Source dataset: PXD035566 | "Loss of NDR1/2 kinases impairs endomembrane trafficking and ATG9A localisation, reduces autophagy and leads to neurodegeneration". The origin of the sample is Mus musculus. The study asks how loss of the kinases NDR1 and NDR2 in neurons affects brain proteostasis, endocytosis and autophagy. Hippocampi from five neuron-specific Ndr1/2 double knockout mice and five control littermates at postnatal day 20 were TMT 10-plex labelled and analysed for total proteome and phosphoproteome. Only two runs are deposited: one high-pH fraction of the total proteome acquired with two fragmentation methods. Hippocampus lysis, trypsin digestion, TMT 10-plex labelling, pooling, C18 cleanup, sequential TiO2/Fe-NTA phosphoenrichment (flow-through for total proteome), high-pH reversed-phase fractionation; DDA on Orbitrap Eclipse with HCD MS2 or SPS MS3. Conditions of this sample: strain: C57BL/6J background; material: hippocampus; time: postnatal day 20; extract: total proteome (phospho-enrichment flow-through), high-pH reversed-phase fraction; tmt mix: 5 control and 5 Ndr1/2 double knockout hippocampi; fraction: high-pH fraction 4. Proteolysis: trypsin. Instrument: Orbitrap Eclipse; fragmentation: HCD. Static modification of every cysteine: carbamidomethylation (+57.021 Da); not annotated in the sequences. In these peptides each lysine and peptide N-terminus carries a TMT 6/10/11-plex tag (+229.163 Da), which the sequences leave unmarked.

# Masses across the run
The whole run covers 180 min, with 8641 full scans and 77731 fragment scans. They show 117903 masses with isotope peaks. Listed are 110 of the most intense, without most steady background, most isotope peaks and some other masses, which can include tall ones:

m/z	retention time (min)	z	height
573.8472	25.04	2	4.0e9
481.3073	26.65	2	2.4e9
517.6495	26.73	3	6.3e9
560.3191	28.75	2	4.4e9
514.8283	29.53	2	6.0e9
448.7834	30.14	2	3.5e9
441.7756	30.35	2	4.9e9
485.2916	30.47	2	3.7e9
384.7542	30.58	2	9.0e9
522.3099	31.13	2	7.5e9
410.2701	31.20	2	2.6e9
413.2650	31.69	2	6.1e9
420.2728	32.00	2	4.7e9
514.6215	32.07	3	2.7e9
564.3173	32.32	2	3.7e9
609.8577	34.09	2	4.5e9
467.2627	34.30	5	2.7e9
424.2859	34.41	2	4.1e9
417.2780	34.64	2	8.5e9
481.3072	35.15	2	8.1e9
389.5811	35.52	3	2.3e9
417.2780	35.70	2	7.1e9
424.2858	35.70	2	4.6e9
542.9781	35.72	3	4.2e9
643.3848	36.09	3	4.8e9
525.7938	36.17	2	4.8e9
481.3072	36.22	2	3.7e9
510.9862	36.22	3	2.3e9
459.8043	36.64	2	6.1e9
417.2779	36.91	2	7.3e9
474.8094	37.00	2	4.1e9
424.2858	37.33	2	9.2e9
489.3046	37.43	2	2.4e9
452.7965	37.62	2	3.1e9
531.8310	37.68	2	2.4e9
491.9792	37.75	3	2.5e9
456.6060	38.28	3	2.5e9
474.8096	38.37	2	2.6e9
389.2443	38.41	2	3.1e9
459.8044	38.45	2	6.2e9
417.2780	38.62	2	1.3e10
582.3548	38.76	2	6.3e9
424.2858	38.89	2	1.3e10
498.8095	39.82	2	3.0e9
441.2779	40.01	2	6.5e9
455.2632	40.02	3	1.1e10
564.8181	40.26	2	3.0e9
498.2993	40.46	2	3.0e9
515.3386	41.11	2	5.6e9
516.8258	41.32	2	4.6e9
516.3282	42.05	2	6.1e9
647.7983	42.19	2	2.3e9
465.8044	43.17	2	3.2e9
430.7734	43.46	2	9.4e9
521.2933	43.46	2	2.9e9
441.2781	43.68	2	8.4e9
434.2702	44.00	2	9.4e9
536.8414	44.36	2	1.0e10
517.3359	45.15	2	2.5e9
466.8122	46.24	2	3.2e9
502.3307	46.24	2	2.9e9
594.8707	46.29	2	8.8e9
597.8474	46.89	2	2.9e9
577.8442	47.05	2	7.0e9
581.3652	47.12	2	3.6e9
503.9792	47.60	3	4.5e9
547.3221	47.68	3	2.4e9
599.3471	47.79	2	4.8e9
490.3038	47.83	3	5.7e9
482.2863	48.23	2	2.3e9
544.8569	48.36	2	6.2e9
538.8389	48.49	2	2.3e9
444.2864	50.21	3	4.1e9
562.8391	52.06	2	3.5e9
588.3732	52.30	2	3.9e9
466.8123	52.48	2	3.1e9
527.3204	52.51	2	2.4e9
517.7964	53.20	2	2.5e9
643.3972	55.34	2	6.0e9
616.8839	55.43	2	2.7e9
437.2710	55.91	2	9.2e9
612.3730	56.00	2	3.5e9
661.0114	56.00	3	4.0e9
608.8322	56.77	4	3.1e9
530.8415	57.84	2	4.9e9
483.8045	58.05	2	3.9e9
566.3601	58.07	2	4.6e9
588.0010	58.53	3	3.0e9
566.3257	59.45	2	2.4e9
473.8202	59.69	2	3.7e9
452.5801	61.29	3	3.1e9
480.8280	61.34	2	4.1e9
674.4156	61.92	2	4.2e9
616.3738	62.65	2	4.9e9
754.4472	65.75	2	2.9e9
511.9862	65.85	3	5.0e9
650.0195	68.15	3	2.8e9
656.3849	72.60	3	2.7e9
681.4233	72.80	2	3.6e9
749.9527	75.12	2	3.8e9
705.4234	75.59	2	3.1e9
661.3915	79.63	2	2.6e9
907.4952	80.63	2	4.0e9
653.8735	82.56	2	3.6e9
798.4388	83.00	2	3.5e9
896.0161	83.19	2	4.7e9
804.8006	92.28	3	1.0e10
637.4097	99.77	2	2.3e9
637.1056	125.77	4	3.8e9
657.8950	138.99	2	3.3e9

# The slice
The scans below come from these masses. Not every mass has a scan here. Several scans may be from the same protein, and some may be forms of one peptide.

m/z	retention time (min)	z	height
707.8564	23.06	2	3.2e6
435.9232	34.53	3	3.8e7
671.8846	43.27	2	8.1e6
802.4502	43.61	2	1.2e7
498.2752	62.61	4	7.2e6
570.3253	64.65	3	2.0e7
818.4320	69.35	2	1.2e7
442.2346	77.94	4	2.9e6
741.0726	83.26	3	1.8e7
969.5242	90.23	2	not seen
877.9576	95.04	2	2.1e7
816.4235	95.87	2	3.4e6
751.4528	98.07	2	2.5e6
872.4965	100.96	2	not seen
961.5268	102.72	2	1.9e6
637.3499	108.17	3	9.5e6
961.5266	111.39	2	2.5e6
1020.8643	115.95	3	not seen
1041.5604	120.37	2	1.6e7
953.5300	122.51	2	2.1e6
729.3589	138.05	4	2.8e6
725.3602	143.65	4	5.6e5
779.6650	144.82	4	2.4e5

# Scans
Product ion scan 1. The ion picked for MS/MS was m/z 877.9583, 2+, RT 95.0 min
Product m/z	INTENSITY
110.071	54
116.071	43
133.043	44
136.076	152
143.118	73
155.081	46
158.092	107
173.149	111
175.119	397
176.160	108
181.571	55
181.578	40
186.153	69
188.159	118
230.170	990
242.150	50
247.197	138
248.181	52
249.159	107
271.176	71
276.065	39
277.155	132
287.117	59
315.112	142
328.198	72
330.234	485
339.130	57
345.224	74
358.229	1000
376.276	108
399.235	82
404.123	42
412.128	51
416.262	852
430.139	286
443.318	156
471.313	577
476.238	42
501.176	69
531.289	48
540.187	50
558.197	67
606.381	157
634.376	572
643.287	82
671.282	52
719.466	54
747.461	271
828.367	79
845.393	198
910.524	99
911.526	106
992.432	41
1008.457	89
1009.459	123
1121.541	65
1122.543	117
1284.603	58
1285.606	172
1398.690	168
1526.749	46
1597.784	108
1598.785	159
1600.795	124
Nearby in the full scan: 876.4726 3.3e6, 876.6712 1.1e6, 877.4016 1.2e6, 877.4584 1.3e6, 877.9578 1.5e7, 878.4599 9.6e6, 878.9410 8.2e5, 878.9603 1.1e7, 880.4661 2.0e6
ID: QLYIYPGCDAGIR
Match confidence: very high
Runners-up: nothing close
Source protein: Neurobeachin (Nbea, Q9EPN1)
Annotation: 133.043 (imm(C(cam))) | 136.076 (imm(Y)) | 155.081 (PG internal) | 158.092 (y1-NH3) | 175.119 (y1) | 230.170 (intact tag) | 242.150 (AGI internal) | 249.159 (LY-CO internal) | 271.176 (y2-NH3) | 276.065 (CD internal) | 277.155 (LY internal) | 315.112 (PGC internal) | 328.198 (y3-NH3) | 330.234 (a1) | 345.224 (y3) | 358.229 (b1) | 399.235 (y4-NH3) | 404.123 (GCDA internal) | 416.262 (y4) | 430.139 (PGCD internal) | 443.318 (a2) | 471.313 (b2) | 501.176 (PGCDA internal) | 531.289 (y5) | 558.197 (PGCDAG internal) | 606.381 (a3) | 634.376 (b3) | 719.466 (a4) | 747.461 (b4) | 828.367 (y8-NH3) | 845.393 (y8) | 910.524 (b5) | 911.526 (b5 isotope) | 1008.457 (y9) | 1121.541 (y10) | 1284.603 (y11)

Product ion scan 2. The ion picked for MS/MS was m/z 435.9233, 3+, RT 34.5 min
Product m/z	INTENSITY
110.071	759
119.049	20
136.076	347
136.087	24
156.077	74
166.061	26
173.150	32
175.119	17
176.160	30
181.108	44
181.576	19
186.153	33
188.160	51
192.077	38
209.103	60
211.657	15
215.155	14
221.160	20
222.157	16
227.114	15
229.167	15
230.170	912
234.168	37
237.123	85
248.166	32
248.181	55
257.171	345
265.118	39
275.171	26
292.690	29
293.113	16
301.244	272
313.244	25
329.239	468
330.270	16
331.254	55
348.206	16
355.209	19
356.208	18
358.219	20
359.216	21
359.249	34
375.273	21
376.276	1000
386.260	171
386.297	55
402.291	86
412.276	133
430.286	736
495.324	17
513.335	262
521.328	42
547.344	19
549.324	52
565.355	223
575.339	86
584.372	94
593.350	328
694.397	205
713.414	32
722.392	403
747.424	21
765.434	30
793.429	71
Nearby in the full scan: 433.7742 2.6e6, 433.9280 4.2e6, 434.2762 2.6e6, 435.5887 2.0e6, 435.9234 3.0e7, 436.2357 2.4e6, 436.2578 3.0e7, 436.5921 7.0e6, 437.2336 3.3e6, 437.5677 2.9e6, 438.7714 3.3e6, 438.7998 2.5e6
ID: VTYEAHK
Match confidence: very high
Runners-up: nothing close
Source protein: Neurobeachin (Nbea, Q9EPN1)
Annotation: 110.071 (imm(H)) | 136.076 (imm(Y)) | 181.108 (AH-CO internal) | 209.103 (AH internal) | 230.170 (intact tag) | 237.123 (TY-CO internal) | 257.171 (y2^2) | 265.118 (TY internal) | 292.690 (y3^2) | 293.113 (YE internal) | 301.244 (a1) | 329.239 (b1) | 348.206 (y4-H2O^2) | 359.249 (y1-NH3) | 376.276 (y1) | 402.291 (a2) | 412.276 (b2-H2O) | 430.286 (b2) | 495.324 (y2-H2O) | 513.335 (y2) | 565.355 (a3) | 575.339 (b3-H2O) | 584.372 (y3) | 593.350 (b3) | 694.397 (a4) | 713.414 (y4) | 722.392 (b4) | 765.434 (a5) | 793.429 (b5)

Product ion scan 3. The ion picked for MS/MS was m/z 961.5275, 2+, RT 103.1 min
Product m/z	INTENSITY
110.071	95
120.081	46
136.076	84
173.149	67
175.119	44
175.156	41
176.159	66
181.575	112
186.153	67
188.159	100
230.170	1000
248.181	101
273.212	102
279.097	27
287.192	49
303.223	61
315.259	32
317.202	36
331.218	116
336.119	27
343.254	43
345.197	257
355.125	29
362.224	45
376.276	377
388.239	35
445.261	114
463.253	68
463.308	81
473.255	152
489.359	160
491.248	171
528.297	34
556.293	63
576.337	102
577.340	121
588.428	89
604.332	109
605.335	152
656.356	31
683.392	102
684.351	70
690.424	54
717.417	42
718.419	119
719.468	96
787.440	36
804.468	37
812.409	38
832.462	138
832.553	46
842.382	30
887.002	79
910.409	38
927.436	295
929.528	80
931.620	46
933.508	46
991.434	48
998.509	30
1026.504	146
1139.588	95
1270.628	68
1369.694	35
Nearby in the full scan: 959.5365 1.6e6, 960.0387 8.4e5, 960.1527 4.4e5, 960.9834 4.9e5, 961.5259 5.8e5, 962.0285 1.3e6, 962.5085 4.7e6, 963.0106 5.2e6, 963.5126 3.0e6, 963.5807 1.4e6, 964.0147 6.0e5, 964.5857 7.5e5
ID: DQM(ox)QQDVIMVLK
Match confidence: very high
Runners-up: nothing close
Source protein: Neurobeachin (Nbea, Q9EPN1)
Annotation: 230.170 (intact tag) | 317.202 (a1) | 345.197 (b1) | 376.276 (y1) | 445.261 (a2) | 473.255 (b2) | 489.359 (y2) | 556.293 (b3-CH4SO) | 588.428 (y3) | 684.351 (b4-CH4SO) | 719.468 (y4) | 812.409 (b5-CH4SO) | 832.553 (y5) | 927.436 (b6-CH4SO) | 929.528 (precursor-CH4SO^2) | 931.620 (y6) | 991.434 (b6) | 1026.504 (b7-CH4SO) | 1139.588 (b8-CH4SO) | 1270.628 (b9-CH4SO) | 1369.694 (b10-CH4SO)

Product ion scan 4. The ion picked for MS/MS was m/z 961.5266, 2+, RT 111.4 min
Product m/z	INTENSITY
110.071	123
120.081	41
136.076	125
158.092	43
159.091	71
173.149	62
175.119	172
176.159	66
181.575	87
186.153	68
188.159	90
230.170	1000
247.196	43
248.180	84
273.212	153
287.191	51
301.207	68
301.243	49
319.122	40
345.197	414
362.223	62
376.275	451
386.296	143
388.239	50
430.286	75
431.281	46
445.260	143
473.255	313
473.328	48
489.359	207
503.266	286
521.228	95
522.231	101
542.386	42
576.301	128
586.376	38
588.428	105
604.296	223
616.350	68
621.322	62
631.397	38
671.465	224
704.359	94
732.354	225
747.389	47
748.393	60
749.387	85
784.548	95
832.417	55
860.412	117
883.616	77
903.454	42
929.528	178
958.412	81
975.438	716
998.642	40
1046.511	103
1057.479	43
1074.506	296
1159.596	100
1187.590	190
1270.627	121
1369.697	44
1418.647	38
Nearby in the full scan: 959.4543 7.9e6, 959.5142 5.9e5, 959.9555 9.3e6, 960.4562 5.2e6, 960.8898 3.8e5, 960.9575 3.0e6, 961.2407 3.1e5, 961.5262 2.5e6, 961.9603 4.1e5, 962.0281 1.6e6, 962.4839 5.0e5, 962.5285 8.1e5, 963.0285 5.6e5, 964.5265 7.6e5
Same precursor as scan 3, but 8 min later. A modification may sit on another residue here, which would move the fragments between the two sites. Recurring here: scan 3's b1, b2, y1, y2 and y3.
ID: DQMQQDVIM(ox)VLK
Match confidence: very high
Runners-up: nothing close
Source protein: Neurobeachin (Nbea, Q9EPN1)
Annotation: 230.170 (intact tag) | 345.197 (b1) | 376.275 (y1) | 445.260 (a2) | 473.255 (b2) | 489.359 (y2) | 576.301 (a3) | 588.428 (y3) | 604.296 (b3) | 671.465 (y4-CH4SO) | 704.359 (a4) | 732.354 (b4) | 784.548 (y5-CH4SO) | 832.417 (a5) | 860.412 (b5) | 883.616 (y6-CH4SO) | 929.528 (precursor-CH4SO^2) | 958.412 (b6-NH3) | 975.438 (b6) | 998.642 (y7-CH4SO) | 1046.511 (a7) | 1057.479 (b7-NH3) | 1074.506 (b7) | 1159.596 (a8) | 1187.590 (b8) | 1270.627 (b9-CH4SO) | 1369.697 (b10-CH4SO)

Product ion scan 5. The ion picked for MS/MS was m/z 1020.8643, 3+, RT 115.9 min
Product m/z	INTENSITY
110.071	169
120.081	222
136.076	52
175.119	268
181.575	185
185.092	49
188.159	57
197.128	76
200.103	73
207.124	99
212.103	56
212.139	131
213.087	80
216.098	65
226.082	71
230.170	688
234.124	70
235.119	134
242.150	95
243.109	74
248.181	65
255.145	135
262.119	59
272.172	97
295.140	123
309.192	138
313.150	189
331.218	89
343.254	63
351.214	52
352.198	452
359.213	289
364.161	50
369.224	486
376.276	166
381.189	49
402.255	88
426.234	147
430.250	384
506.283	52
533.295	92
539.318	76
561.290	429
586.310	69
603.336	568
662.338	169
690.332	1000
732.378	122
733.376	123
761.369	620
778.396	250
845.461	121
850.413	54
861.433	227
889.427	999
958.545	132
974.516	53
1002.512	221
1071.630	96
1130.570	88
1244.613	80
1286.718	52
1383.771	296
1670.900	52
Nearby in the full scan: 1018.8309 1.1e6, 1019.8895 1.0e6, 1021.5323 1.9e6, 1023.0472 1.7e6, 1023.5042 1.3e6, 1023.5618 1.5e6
ID: EAMEAQIQNFGQTPSQLLIEPHPPR
Match confidence: very high
Runners-up: nothing close
Source protein: Neurobeachin (Nbea, Q9EPN1)
Annotation: 110.071 (imm(H)) | 120.081 (imm(F)) | 175.119 (y1) | 185.092 (PS internal) | 200.103 (AQ internal) | 207.124 (PH-CO internal) | 216.098 (SQ internal) | 230.170 (intact tag) | 234.124 (NF-CO internal) | 235.119 (PH internal) | 242.150 (QI internal) | 243.109 (QN internal) | 255.145 (y2-NH3) | 262.119 (NF internal) | 272.172 (y2) | 295.140 (PSQ-H2O internal) | 313.150 (PSQ internal) | 331.218 (a1) | 351.214 (y3-H2O) | 352.198 (y3-NH3) | 359.213 (b1) | 364.161 (EPH internal) | 369.224 (y3) | 402.255 (a2) | 426.234 (PSQL internal) | 430.250 (b2) | 506.283 (y4) | 533.295 (a3) | 539.318 (PSQLL internal) | 561.290 (b3) | 586.310 (y5-NH3) | 603.336 (y5) | 662.338 (a4) | 690.332 (b4) | 732.378 (y6) | 733.376 (a5) | 761.369 (b5) | 845.461 (y7) | 861.433 (a6) | 889.427 (b6) | 958.545 (y8) | 974.516 (a7) | 1002.512 (b7) | 1071.630 (y9) | 1130.570 (b8) | 1244.613 (b9) | 1286.718 (y11) | 1383.771 (y12)

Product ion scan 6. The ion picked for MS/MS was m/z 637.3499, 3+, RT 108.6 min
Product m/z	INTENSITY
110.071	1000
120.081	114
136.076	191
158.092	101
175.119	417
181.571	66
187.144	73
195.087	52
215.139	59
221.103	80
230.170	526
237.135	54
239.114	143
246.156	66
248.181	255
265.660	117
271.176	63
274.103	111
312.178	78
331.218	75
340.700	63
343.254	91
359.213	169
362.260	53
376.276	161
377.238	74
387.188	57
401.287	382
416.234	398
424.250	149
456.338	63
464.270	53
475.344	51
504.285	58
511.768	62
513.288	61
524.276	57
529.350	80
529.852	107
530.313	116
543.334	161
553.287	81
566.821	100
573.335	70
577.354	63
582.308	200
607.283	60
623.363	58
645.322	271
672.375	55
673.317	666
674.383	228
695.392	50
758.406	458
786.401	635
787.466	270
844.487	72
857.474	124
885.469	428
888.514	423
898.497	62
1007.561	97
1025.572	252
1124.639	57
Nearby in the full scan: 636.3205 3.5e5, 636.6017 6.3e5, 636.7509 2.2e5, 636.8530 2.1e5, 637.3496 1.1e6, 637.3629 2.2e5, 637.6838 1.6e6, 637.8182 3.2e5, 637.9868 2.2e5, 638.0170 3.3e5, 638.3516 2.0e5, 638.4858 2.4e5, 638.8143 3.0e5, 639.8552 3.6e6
ID: EGPCLVHTITGDLLR
Match confidence: very high
Runners-up: nothing close
Source protein: Neurobeachin (Nbea, Q9EPN1)
Annotation: 110.071 (imm(H)) | 158.092 (y1-NH3) | 175.119 (y1) | 187.144 (TI-CO internal) | 215.139 (TI internal) | 221.103 (HT-H2O internal) | 230.170 (intact tag) | 237.135 (VH internal) | 239.114 (HT internal) | 271.176 (y2-NH3) | 274.103 (TGD internal) | 331.218 (a1) | 359.213 (b1) | 387.188 (ITGD internal) | 401.287 (y3) | 416.234 (b2) | 504.285 (y9-H2O^2) | 511.768 (b7^2) | 513.288 (b3) | 553.287 (b8-H2O^2) | 573.335 (y5) | 645.322 (a4) | 673.317 (b4) | 674.383 (y6) | 758.406 (a5) | 786.401 (b5) | 787.466 (y7) | 857.474 (a6) | 885.469 (b6) | 888.514 (y8) | 1007.561 (y9-H2O) | 1025.572 (y9) | 1124.639 (y10)

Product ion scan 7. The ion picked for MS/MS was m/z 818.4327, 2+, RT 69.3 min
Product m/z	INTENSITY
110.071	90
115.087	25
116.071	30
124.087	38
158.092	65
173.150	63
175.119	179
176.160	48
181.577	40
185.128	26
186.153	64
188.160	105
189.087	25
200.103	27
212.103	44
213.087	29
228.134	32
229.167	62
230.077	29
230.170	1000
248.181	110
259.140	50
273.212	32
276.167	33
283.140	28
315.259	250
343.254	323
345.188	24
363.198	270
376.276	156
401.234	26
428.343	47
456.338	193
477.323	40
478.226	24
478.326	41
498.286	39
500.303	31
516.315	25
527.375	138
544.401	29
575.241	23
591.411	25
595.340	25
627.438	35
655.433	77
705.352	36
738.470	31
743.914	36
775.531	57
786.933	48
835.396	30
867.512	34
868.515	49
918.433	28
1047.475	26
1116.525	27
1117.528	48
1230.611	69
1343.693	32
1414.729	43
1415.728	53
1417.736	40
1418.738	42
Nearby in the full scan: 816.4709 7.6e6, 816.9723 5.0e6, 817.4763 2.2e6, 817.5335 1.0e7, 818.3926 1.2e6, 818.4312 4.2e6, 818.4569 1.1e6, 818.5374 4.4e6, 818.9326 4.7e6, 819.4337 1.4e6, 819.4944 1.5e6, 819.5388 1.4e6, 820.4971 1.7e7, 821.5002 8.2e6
ID: LLAQM(ox)EINDSTR
Match confidence: very high
Runners-up: nothing close
Source protein: Neurobeachin (Nbea, Q9EPN1)
Annotation: 158.092 (y1-NH3) | 175.119 (y1) | 230.170 (intact tag) | 259.140 (y2-NH3) | 276.167 (y2) | 315.259 (a1) | 343.254 (b1) | 345.188 (y3-H2O) | 363.198 (y3) | 428.343 (a2) | 456.338 (b2) | 478.226 (y4) | 527.375 (b3) | 575.241 (y5-NH3) | 627.438 (a4) | 655.433 (b4) | 705.352 (y6) | 738.470 (b5-CH4SO) | 867.512 (b6-CH4SO) | 1116.525 (y10-CH4SO)

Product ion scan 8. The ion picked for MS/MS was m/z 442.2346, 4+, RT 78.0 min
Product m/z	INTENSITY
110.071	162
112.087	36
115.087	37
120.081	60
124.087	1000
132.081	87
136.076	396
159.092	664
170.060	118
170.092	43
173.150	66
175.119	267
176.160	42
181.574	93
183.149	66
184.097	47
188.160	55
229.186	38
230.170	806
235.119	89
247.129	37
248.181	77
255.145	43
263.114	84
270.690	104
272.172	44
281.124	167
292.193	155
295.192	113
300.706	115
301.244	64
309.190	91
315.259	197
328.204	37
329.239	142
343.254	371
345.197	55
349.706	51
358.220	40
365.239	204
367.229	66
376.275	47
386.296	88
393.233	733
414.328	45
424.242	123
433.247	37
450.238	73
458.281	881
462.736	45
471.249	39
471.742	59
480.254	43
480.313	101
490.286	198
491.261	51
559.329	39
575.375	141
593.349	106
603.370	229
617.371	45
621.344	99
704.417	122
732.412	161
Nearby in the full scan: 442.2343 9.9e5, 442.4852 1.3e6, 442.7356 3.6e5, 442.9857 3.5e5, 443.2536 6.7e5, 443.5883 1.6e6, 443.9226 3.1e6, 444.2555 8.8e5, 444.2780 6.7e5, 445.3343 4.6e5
ID: LDYWEDDLRRR
Match confidence: very high
Runners-up: nothing close
Source protein: Neurobeachin (Nbea, Q9EPN1) (or a close relative)
Annotation: 112.087 (imm(R-NH3)) | 136.076 (imm(Y)) | 159.092 (imm(W)) | 175.119 (y1) | 230.170 (intact tag) | 292.193 (y4-NH3^2) | 300.706 (y4^2) | 315.259 (a1) | 343.254 (b1) | 349.706 (y5-NH3^2) | 358.220 (y5^2) | 458.281 (b2) | 471.249 (y7-H2O^2) | 471.742 (y7-NH3^2) | 480.254 (y7^2) | 593.349 (a3) | 621.344 (b3)

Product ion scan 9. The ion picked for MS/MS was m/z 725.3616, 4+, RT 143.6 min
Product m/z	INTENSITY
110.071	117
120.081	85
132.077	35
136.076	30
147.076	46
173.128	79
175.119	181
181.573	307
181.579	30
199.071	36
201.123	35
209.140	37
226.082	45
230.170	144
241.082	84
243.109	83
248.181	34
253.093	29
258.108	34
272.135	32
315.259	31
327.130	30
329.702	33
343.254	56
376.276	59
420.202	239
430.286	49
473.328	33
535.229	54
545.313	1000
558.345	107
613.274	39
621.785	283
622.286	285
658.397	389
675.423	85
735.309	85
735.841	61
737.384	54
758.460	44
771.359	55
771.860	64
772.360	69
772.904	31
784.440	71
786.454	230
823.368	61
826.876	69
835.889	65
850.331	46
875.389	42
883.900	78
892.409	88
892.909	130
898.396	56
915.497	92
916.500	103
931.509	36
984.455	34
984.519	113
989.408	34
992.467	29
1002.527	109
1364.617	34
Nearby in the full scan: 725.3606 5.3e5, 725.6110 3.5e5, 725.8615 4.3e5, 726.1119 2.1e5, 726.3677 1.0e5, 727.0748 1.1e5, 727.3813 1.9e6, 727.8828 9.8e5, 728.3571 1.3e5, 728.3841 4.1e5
ID: LSDLQESINQALDHVRDAEDMNR
Match confidence: very high
Runners-up: nothing close
Source protein: Laminin subunit alpha-4 (Lama4, P97927)
Annotation: 110.071 (imm(H)) | 173.128 (SI-CO internal) | 175.119 (y1) | 201.123 (SI internal) | 230.170 (intact tag) | 243.109 (NQ internal) | 253.093 (DH internal) | 258.108 (QE internal) | 272.135 (y2-NH3) | 315.259 (a1) | 343.254 (b1) | 420.202 (y3) | 430.286 (b2) | 535.229 (y4) | 545.313 (b3) | 613.274 (y10-NH3^2) | 621.785 (y10^2) | 622.286 (y10^2 isotope) | 658.397 (b4) | 735.309 (y6) | 735.841 (y12^2) | 758.460 (a5) | 771.359 (y13^2) | 771.860 (y13^2 isotope) | 772.360 (y13^2 2nd isotope) | 786.454 (b5) | 826.876 (y14-NH3^2) | 850.331 (y7) | 883.900 (y15-NH3^2) | 892.409 (y15^2) | 892.909 (y15^2 isotope) | 915.497 (b6) | 916.500 (b6 isotope) | 984.519 (b7-H2O) | 989.408 (y8-NH3) | 992.467 (y17^2) | 1002.527 (b7)

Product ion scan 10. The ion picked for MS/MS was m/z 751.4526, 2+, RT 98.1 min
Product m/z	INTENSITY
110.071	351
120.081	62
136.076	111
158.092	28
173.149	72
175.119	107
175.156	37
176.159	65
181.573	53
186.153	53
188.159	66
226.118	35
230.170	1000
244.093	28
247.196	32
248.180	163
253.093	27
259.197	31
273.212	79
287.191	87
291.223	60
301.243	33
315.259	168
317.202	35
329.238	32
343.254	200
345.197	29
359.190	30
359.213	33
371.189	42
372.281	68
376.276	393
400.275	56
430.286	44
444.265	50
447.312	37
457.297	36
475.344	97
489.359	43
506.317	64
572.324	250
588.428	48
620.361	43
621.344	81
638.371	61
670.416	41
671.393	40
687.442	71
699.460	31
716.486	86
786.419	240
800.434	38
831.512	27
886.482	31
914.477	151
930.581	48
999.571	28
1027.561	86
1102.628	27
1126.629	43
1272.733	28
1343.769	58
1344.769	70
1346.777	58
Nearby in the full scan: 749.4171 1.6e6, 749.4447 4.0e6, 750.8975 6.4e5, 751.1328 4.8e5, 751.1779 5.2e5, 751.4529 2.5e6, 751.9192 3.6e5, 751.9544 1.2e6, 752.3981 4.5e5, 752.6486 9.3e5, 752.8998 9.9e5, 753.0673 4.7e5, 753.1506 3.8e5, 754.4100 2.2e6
ID: GLGDVDQLVK
Match confidence: very high
Runners-up: nothing close
Source protein: Lipoprotein lipase (Lpl, P11152)
Annotation: 230.170 (intact tag) | 259.197 (a1) | 287.191 (b1) | 372.281 (a2) | 376.276 (y1) | 400.275 (b2) | 457.297 (b3) | 475.344 (y2) | 572.324 (b4) | 588.428 (y3) | 671.393 (b5) | 699.460 (y4-NH3) | 716.486 (y4) | 786.419 (b6) | 831.512 (y5) | 886.482 (a7) | 914.477 (b7) | 930.581 (y6) | 999.571 (a8) | 1027.561 (b8) | 1102.628 (y8) | 1126.629 (b9)

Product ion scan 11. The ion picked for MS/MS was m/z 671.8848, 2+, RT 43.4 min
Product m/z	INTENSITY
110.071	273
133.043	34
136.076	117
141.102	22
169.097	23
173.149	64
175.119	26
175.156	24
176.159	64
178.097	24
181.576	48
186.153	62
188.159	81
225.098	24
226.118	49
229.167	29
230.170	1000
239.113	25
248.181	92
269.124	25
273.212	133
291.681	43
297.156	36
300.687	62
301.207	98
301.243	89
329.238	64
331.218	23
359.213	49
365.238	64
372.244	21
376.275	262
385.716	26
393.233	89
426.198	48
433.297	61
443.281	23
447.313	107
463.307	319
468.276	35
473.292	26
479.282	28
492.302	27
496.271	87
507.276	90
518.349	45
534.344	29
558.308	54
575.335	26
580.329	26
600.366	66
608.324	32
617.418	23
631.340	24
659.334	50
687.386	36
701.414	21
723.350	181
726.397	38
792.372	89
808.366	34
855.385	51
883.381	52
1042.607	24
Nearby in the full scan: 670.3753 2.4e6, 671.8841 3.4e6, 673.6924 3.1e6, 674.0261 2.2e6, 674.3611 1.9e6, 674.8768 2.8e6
ID: VYSTETGK
Match confidence: high
Runners-up: nothing close
Source protein: Neurobeachin (Nbea, Q9EPN1)
Annotation: 136.076 (imm(Y)) | 230.170 (intact tag) | 301.243 (a1) | 329.238 (b1) | 376.275 (y1) | 433.297 (y2) | 492.302 (b2) | 534.344 (y3)

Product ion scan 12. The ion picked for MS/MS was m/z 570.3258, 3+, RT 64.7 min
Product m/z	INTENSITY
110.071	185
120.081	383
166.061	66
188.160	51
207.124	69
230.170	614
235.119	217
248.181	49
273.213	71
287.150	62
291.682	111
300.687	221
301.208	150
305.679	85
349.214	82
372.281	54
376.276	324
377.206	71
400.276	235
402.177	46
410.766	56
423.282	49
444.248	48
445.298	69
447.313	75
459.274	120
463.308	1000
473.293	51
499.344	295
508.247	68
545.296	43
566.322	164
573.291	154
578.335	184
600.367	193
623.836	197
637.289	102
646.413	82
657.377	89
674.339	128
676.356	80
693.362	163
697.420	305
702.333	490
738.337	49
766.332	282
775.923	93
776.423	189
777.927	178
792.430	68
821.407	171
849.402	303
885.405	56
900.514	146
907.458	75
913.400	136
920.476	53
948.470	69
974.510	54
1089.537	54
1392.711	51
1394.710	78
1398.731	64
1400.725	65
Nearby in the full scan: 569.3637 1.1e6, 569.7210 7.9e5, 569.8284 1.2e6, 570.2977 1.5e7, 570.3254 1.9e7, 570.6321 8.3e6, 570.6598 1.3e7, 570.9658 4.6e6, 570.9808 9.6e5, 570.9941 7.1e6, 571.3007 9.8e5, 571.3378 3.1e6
ID: AVVFRDVDDSK
Match confidence: very high
Runners-up: nothing close
Source protein: Neurobeachin (Nbea, Q9EPN1)
Annotation: 120.081 (imm(F)) | 230.170 (intact tag) | 273.213 (a1) | 301.208 (b1) | 372.281 (a2) | 376.276 (y1) | 400.276 (b2) | 445.298 (y2-H2O) | 459.274 (b6^2) | 463.308 (y2) | 499.344 (b3) | 566.322 (b8^2) | 578.335 (y3) | 623.836 (b9^2) | 646.413 (b4) | 693.362 (y4) | 792.430 (y5) | 900.514 (b6-NH3) | 907.458 (y6)
Another precursor seems to contribute: M(ox)MEEFVPHSK/3 at m/z 570.30, with 508.247 (b2) | 600.367 (y3) | 637.289 (b3) | 697.420 (y4) | 766.332 (b4) | 913.400 (b5)

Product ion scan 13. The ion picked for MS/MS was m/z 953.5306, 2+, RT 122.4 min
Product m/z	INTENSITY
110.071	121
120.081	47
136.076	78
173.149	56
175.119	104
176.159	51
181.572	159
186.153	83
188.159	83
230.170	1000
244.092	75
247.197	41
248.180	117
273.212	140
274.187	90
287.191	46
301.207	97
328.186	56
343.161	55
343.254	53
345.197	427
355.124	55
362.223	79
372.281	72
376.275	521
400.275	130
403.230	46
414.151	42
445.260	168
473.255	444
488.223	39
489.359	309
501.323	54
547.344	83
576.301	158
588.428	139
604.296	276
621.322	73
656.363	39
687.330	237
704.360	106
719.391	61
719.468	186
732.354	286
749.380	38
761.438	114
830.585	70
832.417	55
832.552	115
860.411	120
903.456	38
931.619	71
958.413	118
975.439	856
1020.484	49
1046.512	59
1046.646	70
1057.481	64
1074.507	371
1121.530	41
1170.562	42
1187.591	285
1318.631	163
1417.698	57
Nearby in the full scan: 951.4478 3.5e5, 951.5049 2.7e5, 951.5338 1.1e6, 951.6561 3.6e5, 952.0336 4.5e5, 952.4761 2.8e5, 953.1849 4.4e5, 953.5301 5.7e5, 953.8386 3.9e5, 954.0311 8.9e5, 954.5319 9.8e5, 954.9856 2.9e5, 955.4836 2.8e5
Compared with scan 4, the neutral mass is about 15.99 Da lighter. The peaks in common include that scan's b4, b5, b6, b7, b8, y1, y2 and y3.
ID: DQMQQDVIMVLK
Match confidence: very high
Runners-up: nothing close
Source protein: Neurobeachin (Nbea, Q9EPN1)
Annotation: 230.170 (intact tag) | 244.092 (QD internal) | 328.186 (DVI internal) | 343.161 (QDV internal) | 345.197 (b1) | 376.275 (y1) | 445.260 (a2) | 473.255 (b2) | 489.359 (y2) | 576.301 (a3) | 588.428 (y3) | 604.296 (b3) | 704.360 (a4) | 719.468 (y4) | 732.354 (b4) | 832.417 (a5) | 832.552 (y5) | 860.411 (b5) | 931.619 (y6) | 958.413 (b6-NH3) | 975.439 (b6) | 1046.512 (a7) | 1046.646 (y7) | 1057.481 (b7-NH3) | 1074.507 (b7) | 1170.562 (b8-NH3) | 1187.591 (b8) | 1318.631 (b9) | 1417.698 (b10)

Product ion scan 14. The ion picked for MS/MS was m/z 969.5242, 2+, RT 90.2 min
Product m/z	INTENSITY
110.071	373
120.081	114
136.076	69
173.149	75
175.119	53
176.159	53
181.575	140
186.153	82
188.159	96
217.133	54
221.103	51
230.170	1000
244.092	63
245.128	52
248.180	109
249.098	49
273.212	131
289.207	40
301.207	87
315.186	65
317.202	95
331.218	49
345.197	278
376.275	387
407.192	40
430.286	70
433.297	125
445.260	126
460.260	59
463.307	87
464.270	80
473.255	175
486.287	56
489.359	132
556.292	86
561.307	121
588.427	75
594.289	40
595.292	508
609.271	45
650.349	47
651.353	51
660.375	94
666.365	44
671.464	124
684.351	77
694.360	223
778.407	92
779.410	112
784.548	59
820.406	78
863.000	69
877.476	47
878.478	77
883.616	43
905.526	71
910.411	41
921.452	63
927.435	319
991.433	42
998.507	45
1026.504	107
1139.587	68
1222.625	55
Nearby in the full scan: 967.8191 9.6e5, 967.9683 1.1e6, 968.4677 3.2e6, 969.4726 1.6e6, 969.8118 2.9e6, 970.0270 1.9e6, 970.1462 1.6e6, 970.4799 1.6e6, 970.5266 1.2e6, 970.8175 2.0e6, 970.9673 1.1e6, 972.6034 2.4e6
Against scan 3, this peptide measures about 15.99 Da heavier. The peaks in common include that scan's b1, b2, b6, y1, y2 and y3.
ID: DQM(ox)QQDVIM(ox)VLK
Match confidence: very high
Runners-up: nothing close
Source protein: Neurobeachin (Nbea, Q9EPN1)
Annotation: 230.170 (intact tag) | 317.202 (a1) | 345.197 (b1) | 376.275 (y1) | 445.260 (a2) | 473.255 (b2) | 489.359 (y2) | 556.292 (b3-CH4SO) | 588.427 (y3) | 671.464 (y4-CH4SO) | 684.351 (b4-CH4SO) | 784.548 (y5-CH4SO) | 883.616 (y6-CH4SO) | 927.435 (b6-CH4SO) | 991.433 (b6) | 1026.504 (b7-CH4SO) | 1139.587 (b8-CH4SO)

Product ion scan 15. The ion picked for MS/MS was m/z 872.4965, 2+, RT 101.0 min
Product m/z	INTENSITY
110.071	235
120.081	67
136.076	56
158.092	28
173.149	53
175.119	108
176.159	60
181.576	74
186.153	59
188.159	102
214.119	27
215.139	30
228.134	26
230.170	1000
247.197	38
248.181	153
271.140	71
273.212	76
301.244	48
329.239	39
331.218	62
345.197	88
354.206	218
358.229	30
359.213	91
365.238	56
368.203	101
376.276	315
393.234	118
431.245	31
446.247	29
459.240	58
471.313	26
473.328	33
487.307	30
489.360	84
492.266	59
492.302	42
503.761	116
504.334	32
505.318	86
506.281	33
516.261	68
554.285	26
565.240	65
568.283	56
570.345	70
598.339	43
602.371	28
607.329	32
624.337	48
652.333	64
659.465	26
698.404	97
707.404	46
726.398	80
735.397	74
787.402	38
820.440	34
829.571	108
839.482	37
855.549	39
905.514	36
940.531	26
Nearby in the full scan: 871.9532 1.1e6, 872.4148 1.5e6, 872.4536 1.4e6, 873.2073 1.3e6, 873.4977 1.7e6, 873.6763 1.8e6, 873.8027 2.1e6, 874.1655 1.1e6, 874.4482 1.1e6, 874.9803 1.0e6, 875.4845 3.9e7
ID: DNGPLITLADEK
Match confidence: very high
Runners-up: nothing close
Source protein: Neurobeachin (Nbea, Q9EPN1)
Annotation: 230.170 (intact tag) | 345.197 (b1) | 376.276 (y1) | 431.245 (a2) | 459.240 (b2) | 487.307 (y2-H2O) | 505.318 (y2) | 516.261 (b3) | 698.404 (a5) | 726.398 (b5) | 839.482 (b6) | 905.514 (y6) | 940.531 (b7)

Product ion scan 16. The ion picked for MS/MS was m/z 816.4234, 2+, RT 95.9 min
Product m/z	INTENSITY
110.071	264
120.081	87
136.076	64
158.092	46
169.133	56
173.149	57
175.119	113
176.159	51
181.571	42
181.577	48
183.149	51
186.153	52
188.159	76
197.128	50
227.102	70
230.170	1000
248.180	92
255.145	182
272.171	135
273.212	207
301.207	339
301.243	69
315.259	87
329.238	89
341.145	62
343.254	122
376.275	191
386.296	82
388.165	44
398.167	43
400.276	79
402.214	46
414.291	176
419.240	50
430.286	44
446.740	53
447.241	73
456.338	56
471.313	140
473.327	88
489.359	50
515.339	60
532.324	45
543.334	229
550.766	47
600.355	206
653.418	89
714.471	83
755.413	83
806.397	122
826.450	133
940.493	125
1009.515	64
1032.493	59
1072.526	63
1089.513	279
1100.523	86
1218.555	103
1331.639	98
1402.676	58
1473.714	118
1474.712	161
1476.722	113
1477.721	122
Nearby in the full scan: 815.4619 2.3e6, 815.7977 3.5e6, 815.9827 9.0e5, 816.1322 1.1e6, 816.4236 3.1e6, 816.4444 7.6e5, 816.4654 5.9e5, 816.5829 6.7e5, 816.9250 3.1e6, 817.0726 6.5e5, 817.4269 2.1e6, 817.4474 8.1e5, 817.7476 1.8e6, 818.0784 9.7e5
ID: ALEGPENCLFPR
Match confidence: very high
Runners-up: nothing close
Source protein: Neurobeachin (Nbea, Q9EPN1)
Annotation: 120.081 (imm(F)) | 158.092 (y1-NH3) | 175.119 (y1) | 227.102 (PE internal) | 230.170 (intact tag) | 255.145 (y2-NH3) | 272.171 (y2) | 273.212 (a1) | 301.207 (b1) | 341.145 (PEN internal) | 386.296 (a2) | 388.165 (NCL internal) | 398.167 (GPEN internal) | 402.214 (y3-NH3) | 414.291 (b2) | 419.240 (y3) | 515.339 (a3) | 532.324 (y4) | 543.334 (b3) | 600.355 (b4) | 806.397 (y6) | 826.450 (b6) | 940.493 (b7) | 1032.493 (y8) | 1072.526 (a8) | 1089.513 (y9) | 1100.523 (b8) | 1218.555 (y10) | 1331.639 (y11)

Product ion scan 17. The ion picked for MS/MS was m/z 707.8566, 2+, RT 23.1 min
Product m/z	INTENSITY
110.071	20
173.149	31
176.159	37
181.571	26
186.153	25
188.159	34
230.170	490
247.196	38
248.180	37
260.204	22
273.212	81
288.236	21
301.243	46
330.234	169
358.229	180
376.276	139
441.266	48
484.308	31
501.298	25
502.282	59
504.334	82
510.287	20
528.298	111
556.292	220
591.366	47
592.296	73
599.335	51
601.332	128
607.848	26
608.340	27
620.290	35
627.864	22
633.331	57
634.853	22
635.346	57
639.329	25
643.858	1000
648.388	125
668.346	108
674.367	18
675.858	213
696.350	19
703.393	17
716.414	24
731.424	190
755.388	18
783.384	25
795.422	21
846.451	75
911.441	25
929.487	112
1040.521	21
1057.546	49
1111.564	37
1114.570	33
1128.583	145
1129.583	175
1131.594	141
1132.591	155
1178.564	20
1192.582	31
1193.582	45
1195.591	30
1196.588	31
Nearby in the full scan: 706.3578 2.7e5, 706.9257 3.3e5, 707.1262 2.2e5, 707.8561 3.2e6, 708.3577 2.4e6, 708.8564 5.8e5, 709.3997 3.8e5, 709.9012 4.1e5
ID: QM(ox)DM(ox)GSQK
Match confidence: very high
Runners-up: nothing close
Source protein: Centriole, cilia and spindle-associated protein (Ccsap, Q8QZT2)
Annotation: 230.170 (intact tag) | 330.234 (a1) | 358.229 (b1) | 376.276 (y1) | 441.266 (b2-CH4SO) | 504.334 (y2) | 556.292 (b3-CH4SO) | 591.366 (y3) | 592.296 (a3) | 620.290 (b3) | 648.388 (y4) | 675.858 (precursor-CH4SO^2) | 731.424 (y5-CH4SO) | 795.422 (y5) | 846.451 (y6-CH4SO)

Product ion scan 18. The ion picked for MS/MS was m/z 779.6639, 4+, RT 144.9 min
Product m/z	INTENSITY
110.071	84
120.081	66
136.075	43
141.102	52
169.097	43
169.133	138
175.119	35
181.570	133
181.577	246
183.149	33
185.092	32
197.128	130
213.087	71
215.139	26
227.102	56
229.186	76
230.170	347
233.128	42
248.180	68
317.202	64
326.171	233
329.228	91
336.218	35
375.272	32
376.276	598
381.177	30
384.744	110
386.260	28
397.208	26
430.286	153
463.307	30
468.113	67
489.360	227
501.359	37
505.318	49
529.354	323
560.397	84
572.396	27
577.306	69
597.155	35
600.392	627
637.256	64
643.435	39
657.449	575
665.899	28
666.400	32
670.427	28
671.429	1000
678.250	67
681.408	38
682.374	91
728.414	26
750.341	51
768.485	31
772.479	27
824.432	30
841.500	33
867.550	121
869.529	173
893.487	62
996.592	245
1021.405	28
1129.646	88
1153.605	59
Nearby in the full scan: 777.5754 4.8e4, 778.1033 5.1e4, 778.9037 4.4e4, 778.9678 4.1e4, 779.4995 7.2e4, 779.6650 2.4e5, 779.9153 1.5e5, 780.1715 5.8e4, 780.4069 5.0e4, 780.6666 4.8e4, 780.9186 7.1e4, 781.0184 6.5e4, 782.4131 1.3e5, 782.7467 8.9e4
ID: SLVAAPVEIAECGPEPIPYPDPALK, carrying an aluminium ion in place of three protons (+23.958 Da) at an undetermined site
Match confidence: high
Runners-up: nothing close
Source protein: Neurobeachin (Nbea, Q9EPN1)
Annotation: 136.075 (imm(Y)) | 141.102 (AP-CO internal) | 169.097 (AP internal) | 169.133 (PV-CO internal) | 197.128 (PV internal) | 227.102 (PE internal) | 230.170 (intact tag) | 317.202 (b1) | 326.171 (PVE internal) | 329.228 (y4^2) | 376.276 (y1) | 381.177 (GPEP internal) | 397.208 (APVE internal) | 430.286 (b2) | 489.360 (y2) | 501.359 (a3) | 529.354 (b3) | 560.397 (y3) | 572.396 (a4) | 577.306 (y8^2) | 600.392 (b4) | 643.435 (a5) | 657.449 (y4) | 671.429 (b5) | 682.374 (y10^2) | 768.485 (b6) | 867.550 (b7) | 893.487 (y6) | 996.592 (b8) | 1153.605 (y8)

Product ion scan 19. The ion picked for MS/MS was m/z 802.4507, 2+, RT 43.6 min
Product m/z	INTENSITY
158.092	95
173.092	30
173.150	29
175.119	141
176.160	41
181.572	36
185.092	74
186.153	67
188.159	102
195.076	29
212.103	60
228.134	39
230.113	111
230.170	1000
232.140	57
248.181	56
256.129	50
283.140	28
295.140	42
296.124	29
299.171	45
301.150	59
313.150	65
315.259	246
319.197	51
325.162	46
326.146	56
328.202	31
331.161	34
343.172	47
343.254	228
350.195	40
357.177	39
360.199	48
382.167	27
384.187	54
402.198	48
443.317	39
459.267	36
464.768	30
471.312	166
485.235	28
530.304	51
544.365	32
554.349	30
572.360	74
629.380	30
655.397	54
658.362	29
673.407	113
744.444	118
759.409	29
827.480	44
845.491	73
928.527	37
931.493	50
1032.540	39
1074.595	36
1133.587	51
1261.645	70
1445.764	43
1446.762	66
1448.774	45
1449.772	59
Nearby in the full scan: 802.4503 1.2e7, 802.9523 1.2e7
ID: IQTTATTQAVQGR
Match confidence: very high
Runners-up: nothing close
Source protein: Neurobeachin (Nbea, Q9EPN1)
Annotation: 158.092 (y1-NH3) | 173.092 (TA internal) | 175.119 (y1) | 212.103 (QT-H2O internal) | 228.134 (VQ internal) | 230.113 (QT internal) | 230.170 (intact tag) | 232.140 (y2) | 283.140 (TQA-H2O internal) | 299.171 (QAV internal) | 301.150 (TQA internal) | 313.150 (QTT-H2O internal) | 315.259 (a1) | 331.161 (QTT internal) | 343.172 (y3-NH3) | 343.254 (b1) | 360.199 (y3) | 402.198 (QTTA internal) | 443.317 (a2) | 459.267 (y4) | 471.312 (b2) | 530.304 (y5) | 544.365 (a3) | 554.349 (b3-H2O) | 572.360 (b3) | 655.397 (b4-H2O) | 658.362 (y6) | 673.407 (b4) | 744.444 (b5) | 759.409 (y7) | 827.480 (b6-H2O) | 845.491 (b6) | 928.527 (b7-H2O) | 931.493 (y9) | 1032.540 (y10) | 1074.595 (b8) | 1133.587 (y11) | 1261.645 (y12)

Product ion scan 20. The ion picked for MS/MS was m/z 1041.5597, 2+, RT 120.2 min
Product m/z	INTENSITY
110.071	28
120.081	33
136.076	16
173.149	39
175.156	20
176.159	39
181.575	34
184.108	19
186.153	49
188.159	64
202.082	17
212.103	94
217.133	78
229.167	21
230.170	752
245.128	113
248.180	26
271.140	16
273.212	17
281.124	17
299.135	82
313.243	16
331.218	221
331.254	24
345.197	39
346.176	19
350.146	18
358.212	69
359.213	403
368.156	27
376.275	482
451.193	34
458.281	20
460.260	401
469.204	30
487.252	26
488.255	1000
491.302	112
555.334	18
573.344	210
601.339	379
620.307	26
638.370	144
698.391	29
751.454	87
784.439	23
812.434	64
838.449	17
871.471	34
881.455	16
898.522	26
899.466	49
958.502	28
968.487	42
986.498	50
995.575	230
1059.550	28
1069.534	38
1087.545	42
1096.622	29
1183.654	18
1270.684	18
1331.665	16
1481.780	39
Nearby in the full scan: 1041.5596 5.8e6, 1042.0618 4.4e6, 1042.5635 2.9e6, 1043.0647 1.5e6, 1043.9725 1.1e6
ID: EELPNSSTPFLFDK
Match confidence: very high
Runners-up: nothing close
Source protein: Neurobeachin (Nbea, Q9EPN1)
Annotation: 120.081 (imm(F)) | 184.108 (PN-CO internal) | 202.082 (NS internal) | 212.103 (PN internal) | 217.133 (PF-CO internal) | 230.170 (intact tag) | 245.128 (PF internal) | 281.124 (PNS-H2O internal) | 299.135 (PNS internal) | 331.218 (a1) | 346.176 (TPF internal) | 358.212 (PFL internal) | 359.213 (b1) | 376.275 (y1) | 460.260 (a2) | 488.255 (b2) | 491.302 (y2) | 573.344 (a3) | 601.339 (b3) | 620.307 (PFLFD internal) | 638.370 (y3) | 698.391 (b4) | 751.454 (y4) | 784.439 (a5) | 812.434 (b5) | 871.471 (a6) | 881.455 (b6-H2O) | 898.522 (y5) | 899.466 (b6) | 958.502 (a7) | 968.487 (b7-H2O) | 986.498 (b7) | 995.575 (y6) | 1059.550 (a8) | 1069.534 (b8-H2O) | 1087.545 (b8) | 1096.622 (y7) | 1183.654 (y8) | 1270.684 (y9) | 1331.665 (b10) | 1481.780 (y11)

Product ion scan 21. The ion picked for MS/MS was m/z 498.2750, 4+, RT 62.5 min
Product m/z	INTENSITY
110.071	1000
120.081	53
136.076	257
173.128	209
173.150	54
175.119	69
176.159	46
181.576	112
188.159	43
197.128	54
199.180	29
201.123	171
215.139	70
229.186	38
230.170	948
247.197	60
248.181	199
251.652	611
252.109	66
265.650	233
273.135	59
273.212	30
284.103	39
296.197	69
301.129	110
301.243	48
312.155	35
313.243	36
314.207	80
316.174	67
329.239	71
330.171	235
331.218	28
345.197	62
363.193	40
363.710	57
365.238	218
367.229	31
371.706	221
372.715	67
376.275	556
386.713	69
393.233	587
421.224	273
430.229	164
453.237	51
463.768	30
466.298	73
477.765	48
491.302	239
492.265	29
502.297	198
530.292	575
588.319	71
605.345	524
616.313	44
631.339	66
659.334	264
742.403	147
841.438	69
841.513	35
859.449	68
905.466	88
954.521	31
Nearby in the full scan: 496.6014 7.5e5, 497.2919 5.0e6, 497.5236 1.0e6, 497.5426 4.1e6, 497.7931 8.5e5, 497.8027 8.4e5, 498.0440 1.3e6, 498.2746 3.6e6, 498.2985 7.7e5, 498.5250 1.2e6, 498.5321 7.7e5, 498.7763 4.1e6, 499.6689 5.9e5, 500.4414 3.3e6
ID: YHEISIIYHNDK
Match confidence: very high
Runners-up: nothing close
Source protein: Laminin subunit alpha-4 (Lama4, P97927)
Annotation: 110.071 (imm(H)) | 136.076 (imm(Y)) | 173.128 (IS-CO internal) | 201.123 (IS internal) | 230.170 (intact tag) | 252.109 (HN internal) | 265.650 (b2^2) | 273.135 (YH-CO internal) | 296.197 (ISI-H2O internal) | 301.129 (YH internal) | 314.207 (ISI internal) | 330.171 (b3^2) | 363.193 (y4-NH3^2) | 365.238 (a1) | 371.706 (y4^2) | 376.275 (y1) | 386.713 (b4^2) | 393.233 (b1) | 421.224 (b5-H2O^2) | 430.229 (b5^2) | 453.237 (y5^2) | 477.765 (b6-H2O^2) | 491.302 (y2) | 502.297 (a2) | 530.292 (b2) | 588.319 (y3-NH3) | 605.345 (y3) | 631.339 (a3) | 659.334 (b3) | 742.403 (y4) | 841.438 (b5-H2O) | 859.449 (b5) | 905.466 (y5) | 954.521 (b6-H2O)

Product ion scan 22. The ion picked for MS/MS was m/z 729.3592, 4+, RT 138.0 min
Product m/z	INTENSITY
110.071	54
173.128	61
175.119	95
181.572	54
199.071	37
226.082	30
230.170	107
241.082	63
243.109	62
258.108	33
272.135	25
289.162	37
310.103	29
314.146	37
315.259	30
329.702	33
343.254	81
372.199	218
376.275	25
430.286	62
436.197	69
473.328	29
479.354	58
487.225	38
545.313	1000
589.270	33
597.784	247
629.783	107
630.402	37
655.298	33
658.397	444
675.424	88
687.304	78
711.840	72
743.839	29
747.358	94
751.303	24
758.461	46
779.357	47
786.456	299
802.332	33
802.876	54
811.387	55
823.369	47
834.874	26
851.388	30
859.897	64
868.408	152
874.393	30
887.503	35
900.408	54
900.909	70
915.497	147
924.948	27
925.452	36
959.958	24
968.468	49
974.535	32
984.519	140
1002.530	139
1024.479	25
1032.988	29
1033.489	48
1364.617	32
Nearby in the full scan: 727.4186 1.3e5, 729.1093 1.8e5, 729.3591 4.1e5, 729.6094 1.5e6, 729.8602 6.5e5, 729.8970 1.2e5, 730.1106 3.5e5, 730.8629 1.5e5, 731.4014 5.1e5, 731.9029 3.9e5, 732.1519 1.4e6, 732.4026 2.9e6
Against scan 9, this peptide measures about 15.99 Da heavier. Recurring here: that scan's b1, b2, b3, b4, b5, b6, b7 and y1. Shifted by that mass, divided by the ion's charge: that scan's y3 to 436.197, y6 to 751.303, y10^2 to 629.783, y12^2 to 743.839, y13^2 to 779.357.
ID: LSDLQESINQALDHVRDAEDM(ox)NR
Match confidence: very high
Runners-up: nothing close
Source protein: Laminin subunit alpha-4 (Lama4, P97927)
Annotation: 110.071 (imm(H)) | 175.119 (y1) | 230.170 (intact tag) | 243.109 (NQ internal) | 258.108 (QE internal) | 272.135 (y2-NH3) | 289.162 (y2) | 314.146 (NQA internal) | 315.259 (a1) | 343.254 (b1) | 372.199 (y3-CH4SO) | 430.286 (b2) | 436.197 (y3) | 487.225 (y4-CH4SO) | 545.313 (b3) | 597.784 (y10-CH4SO^2) | 629.783 (y10^2) | 630.402 (a4) | 658.397 (b4) | 687.304 (y6-CH4SO) | 711.840 (y12-CH4SO^2) | 743.839 (y12^2) | 747.358 (y13-CH4SO^2) | 751.303 (y6) | 758.461 (a5) | 779.357 (y13^2) | 786.456 (b5) | 802.332 (y7-CH4SO) | 834.874 (y14-NH3^2) | 868.408 (y15-CH4SO^2) | 887.503 (a6) | 900.408 (y15^2) | 900.909 (y15^2 isotope) | 915.497 (b6) | 974.535 (a7) | 984.519 (b7-H2O) | 1002.530 (b7)

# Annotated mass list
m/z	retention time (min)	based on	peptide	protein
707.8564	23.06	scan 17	QM(ox)DM(ox)GSQK	Ccsap
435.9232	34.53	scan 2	VTYEAHK	Nbea
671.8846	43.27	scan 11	VYSTETGK	Nbea
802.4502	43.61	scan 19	IQTTATTQAVQGR	Nbea
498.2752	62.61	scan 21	YHEISIIYHNDK	Lama4
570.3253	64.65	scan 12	AVVFRDVDDSK	Nbea
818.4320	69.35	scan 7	LLAQM(ox)EINDSTR	Nbea
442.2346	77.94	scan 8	LDYWEDDLRRR	Nbea (or a close relative)
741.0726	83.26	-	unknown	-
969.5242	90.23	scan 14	DQM(ox)QQDVIM(ox)VLK	Nbea
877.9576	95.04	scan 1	QLYIYPGCDAGIR	Nbea
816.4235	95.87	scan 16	ALEGPENCLFPR	Nbea
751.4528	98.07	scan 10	GLGDVDQLVK	Lpl
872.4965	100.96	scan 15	DNGPLITLADEK	Nbea
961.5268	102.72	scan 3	DQM(ox)QQDVIMVLK	Nbea
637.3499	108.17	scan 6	EGPCLVHTITGDLLR	Nbea
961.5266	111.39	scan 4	DQMQQDVIM(ox)VLK	Nbea
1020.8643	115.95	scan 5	EAMEAQIQNFGQTPSQLLIEPHPPR	Nbea
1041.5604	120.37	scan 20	EELPNSSTPFLFDK	Nbea
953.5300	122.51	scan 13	DQMQQDVIMVLK	Nbea
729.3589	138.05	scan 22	LSDLQESINQALDHVRDAEDM(ox)NR	Lama4
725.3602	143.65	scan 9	LSDLQESINQALDHVRDAEDMNR	Lama4
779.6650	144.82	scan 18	SLVAAPVEIAECGPEPIPYPDPALK plus an aluminium ion in place of three protons (+23.958 Da), site not determined	Nbea

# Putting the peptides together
- Scans 1, 2, 3, 4, 5, 6, 7, 8, 11, 12, 13, 14, 15, 16, 18, 19 and 20: 14 peptides of Neurobeachin (Nbea, Q9EPN1). These scans cover residues 939-945, 1115-1140, 1270-1282, 1538-1548, 1739-1763, 2058-2068, 2529-2553, 2571-2582, 2694-2701, 2791-2817, 2845-2856 and 2886-2898 of its 2936 residues. 1 of the peptides could also come from a close relative.
- Scans 9, 21 and 22: 2 peptides of Laminin subunit alpha-4 (Lama4, P97927). These scans cover residues 478-500 and 1131-1142 of its 1816 residues.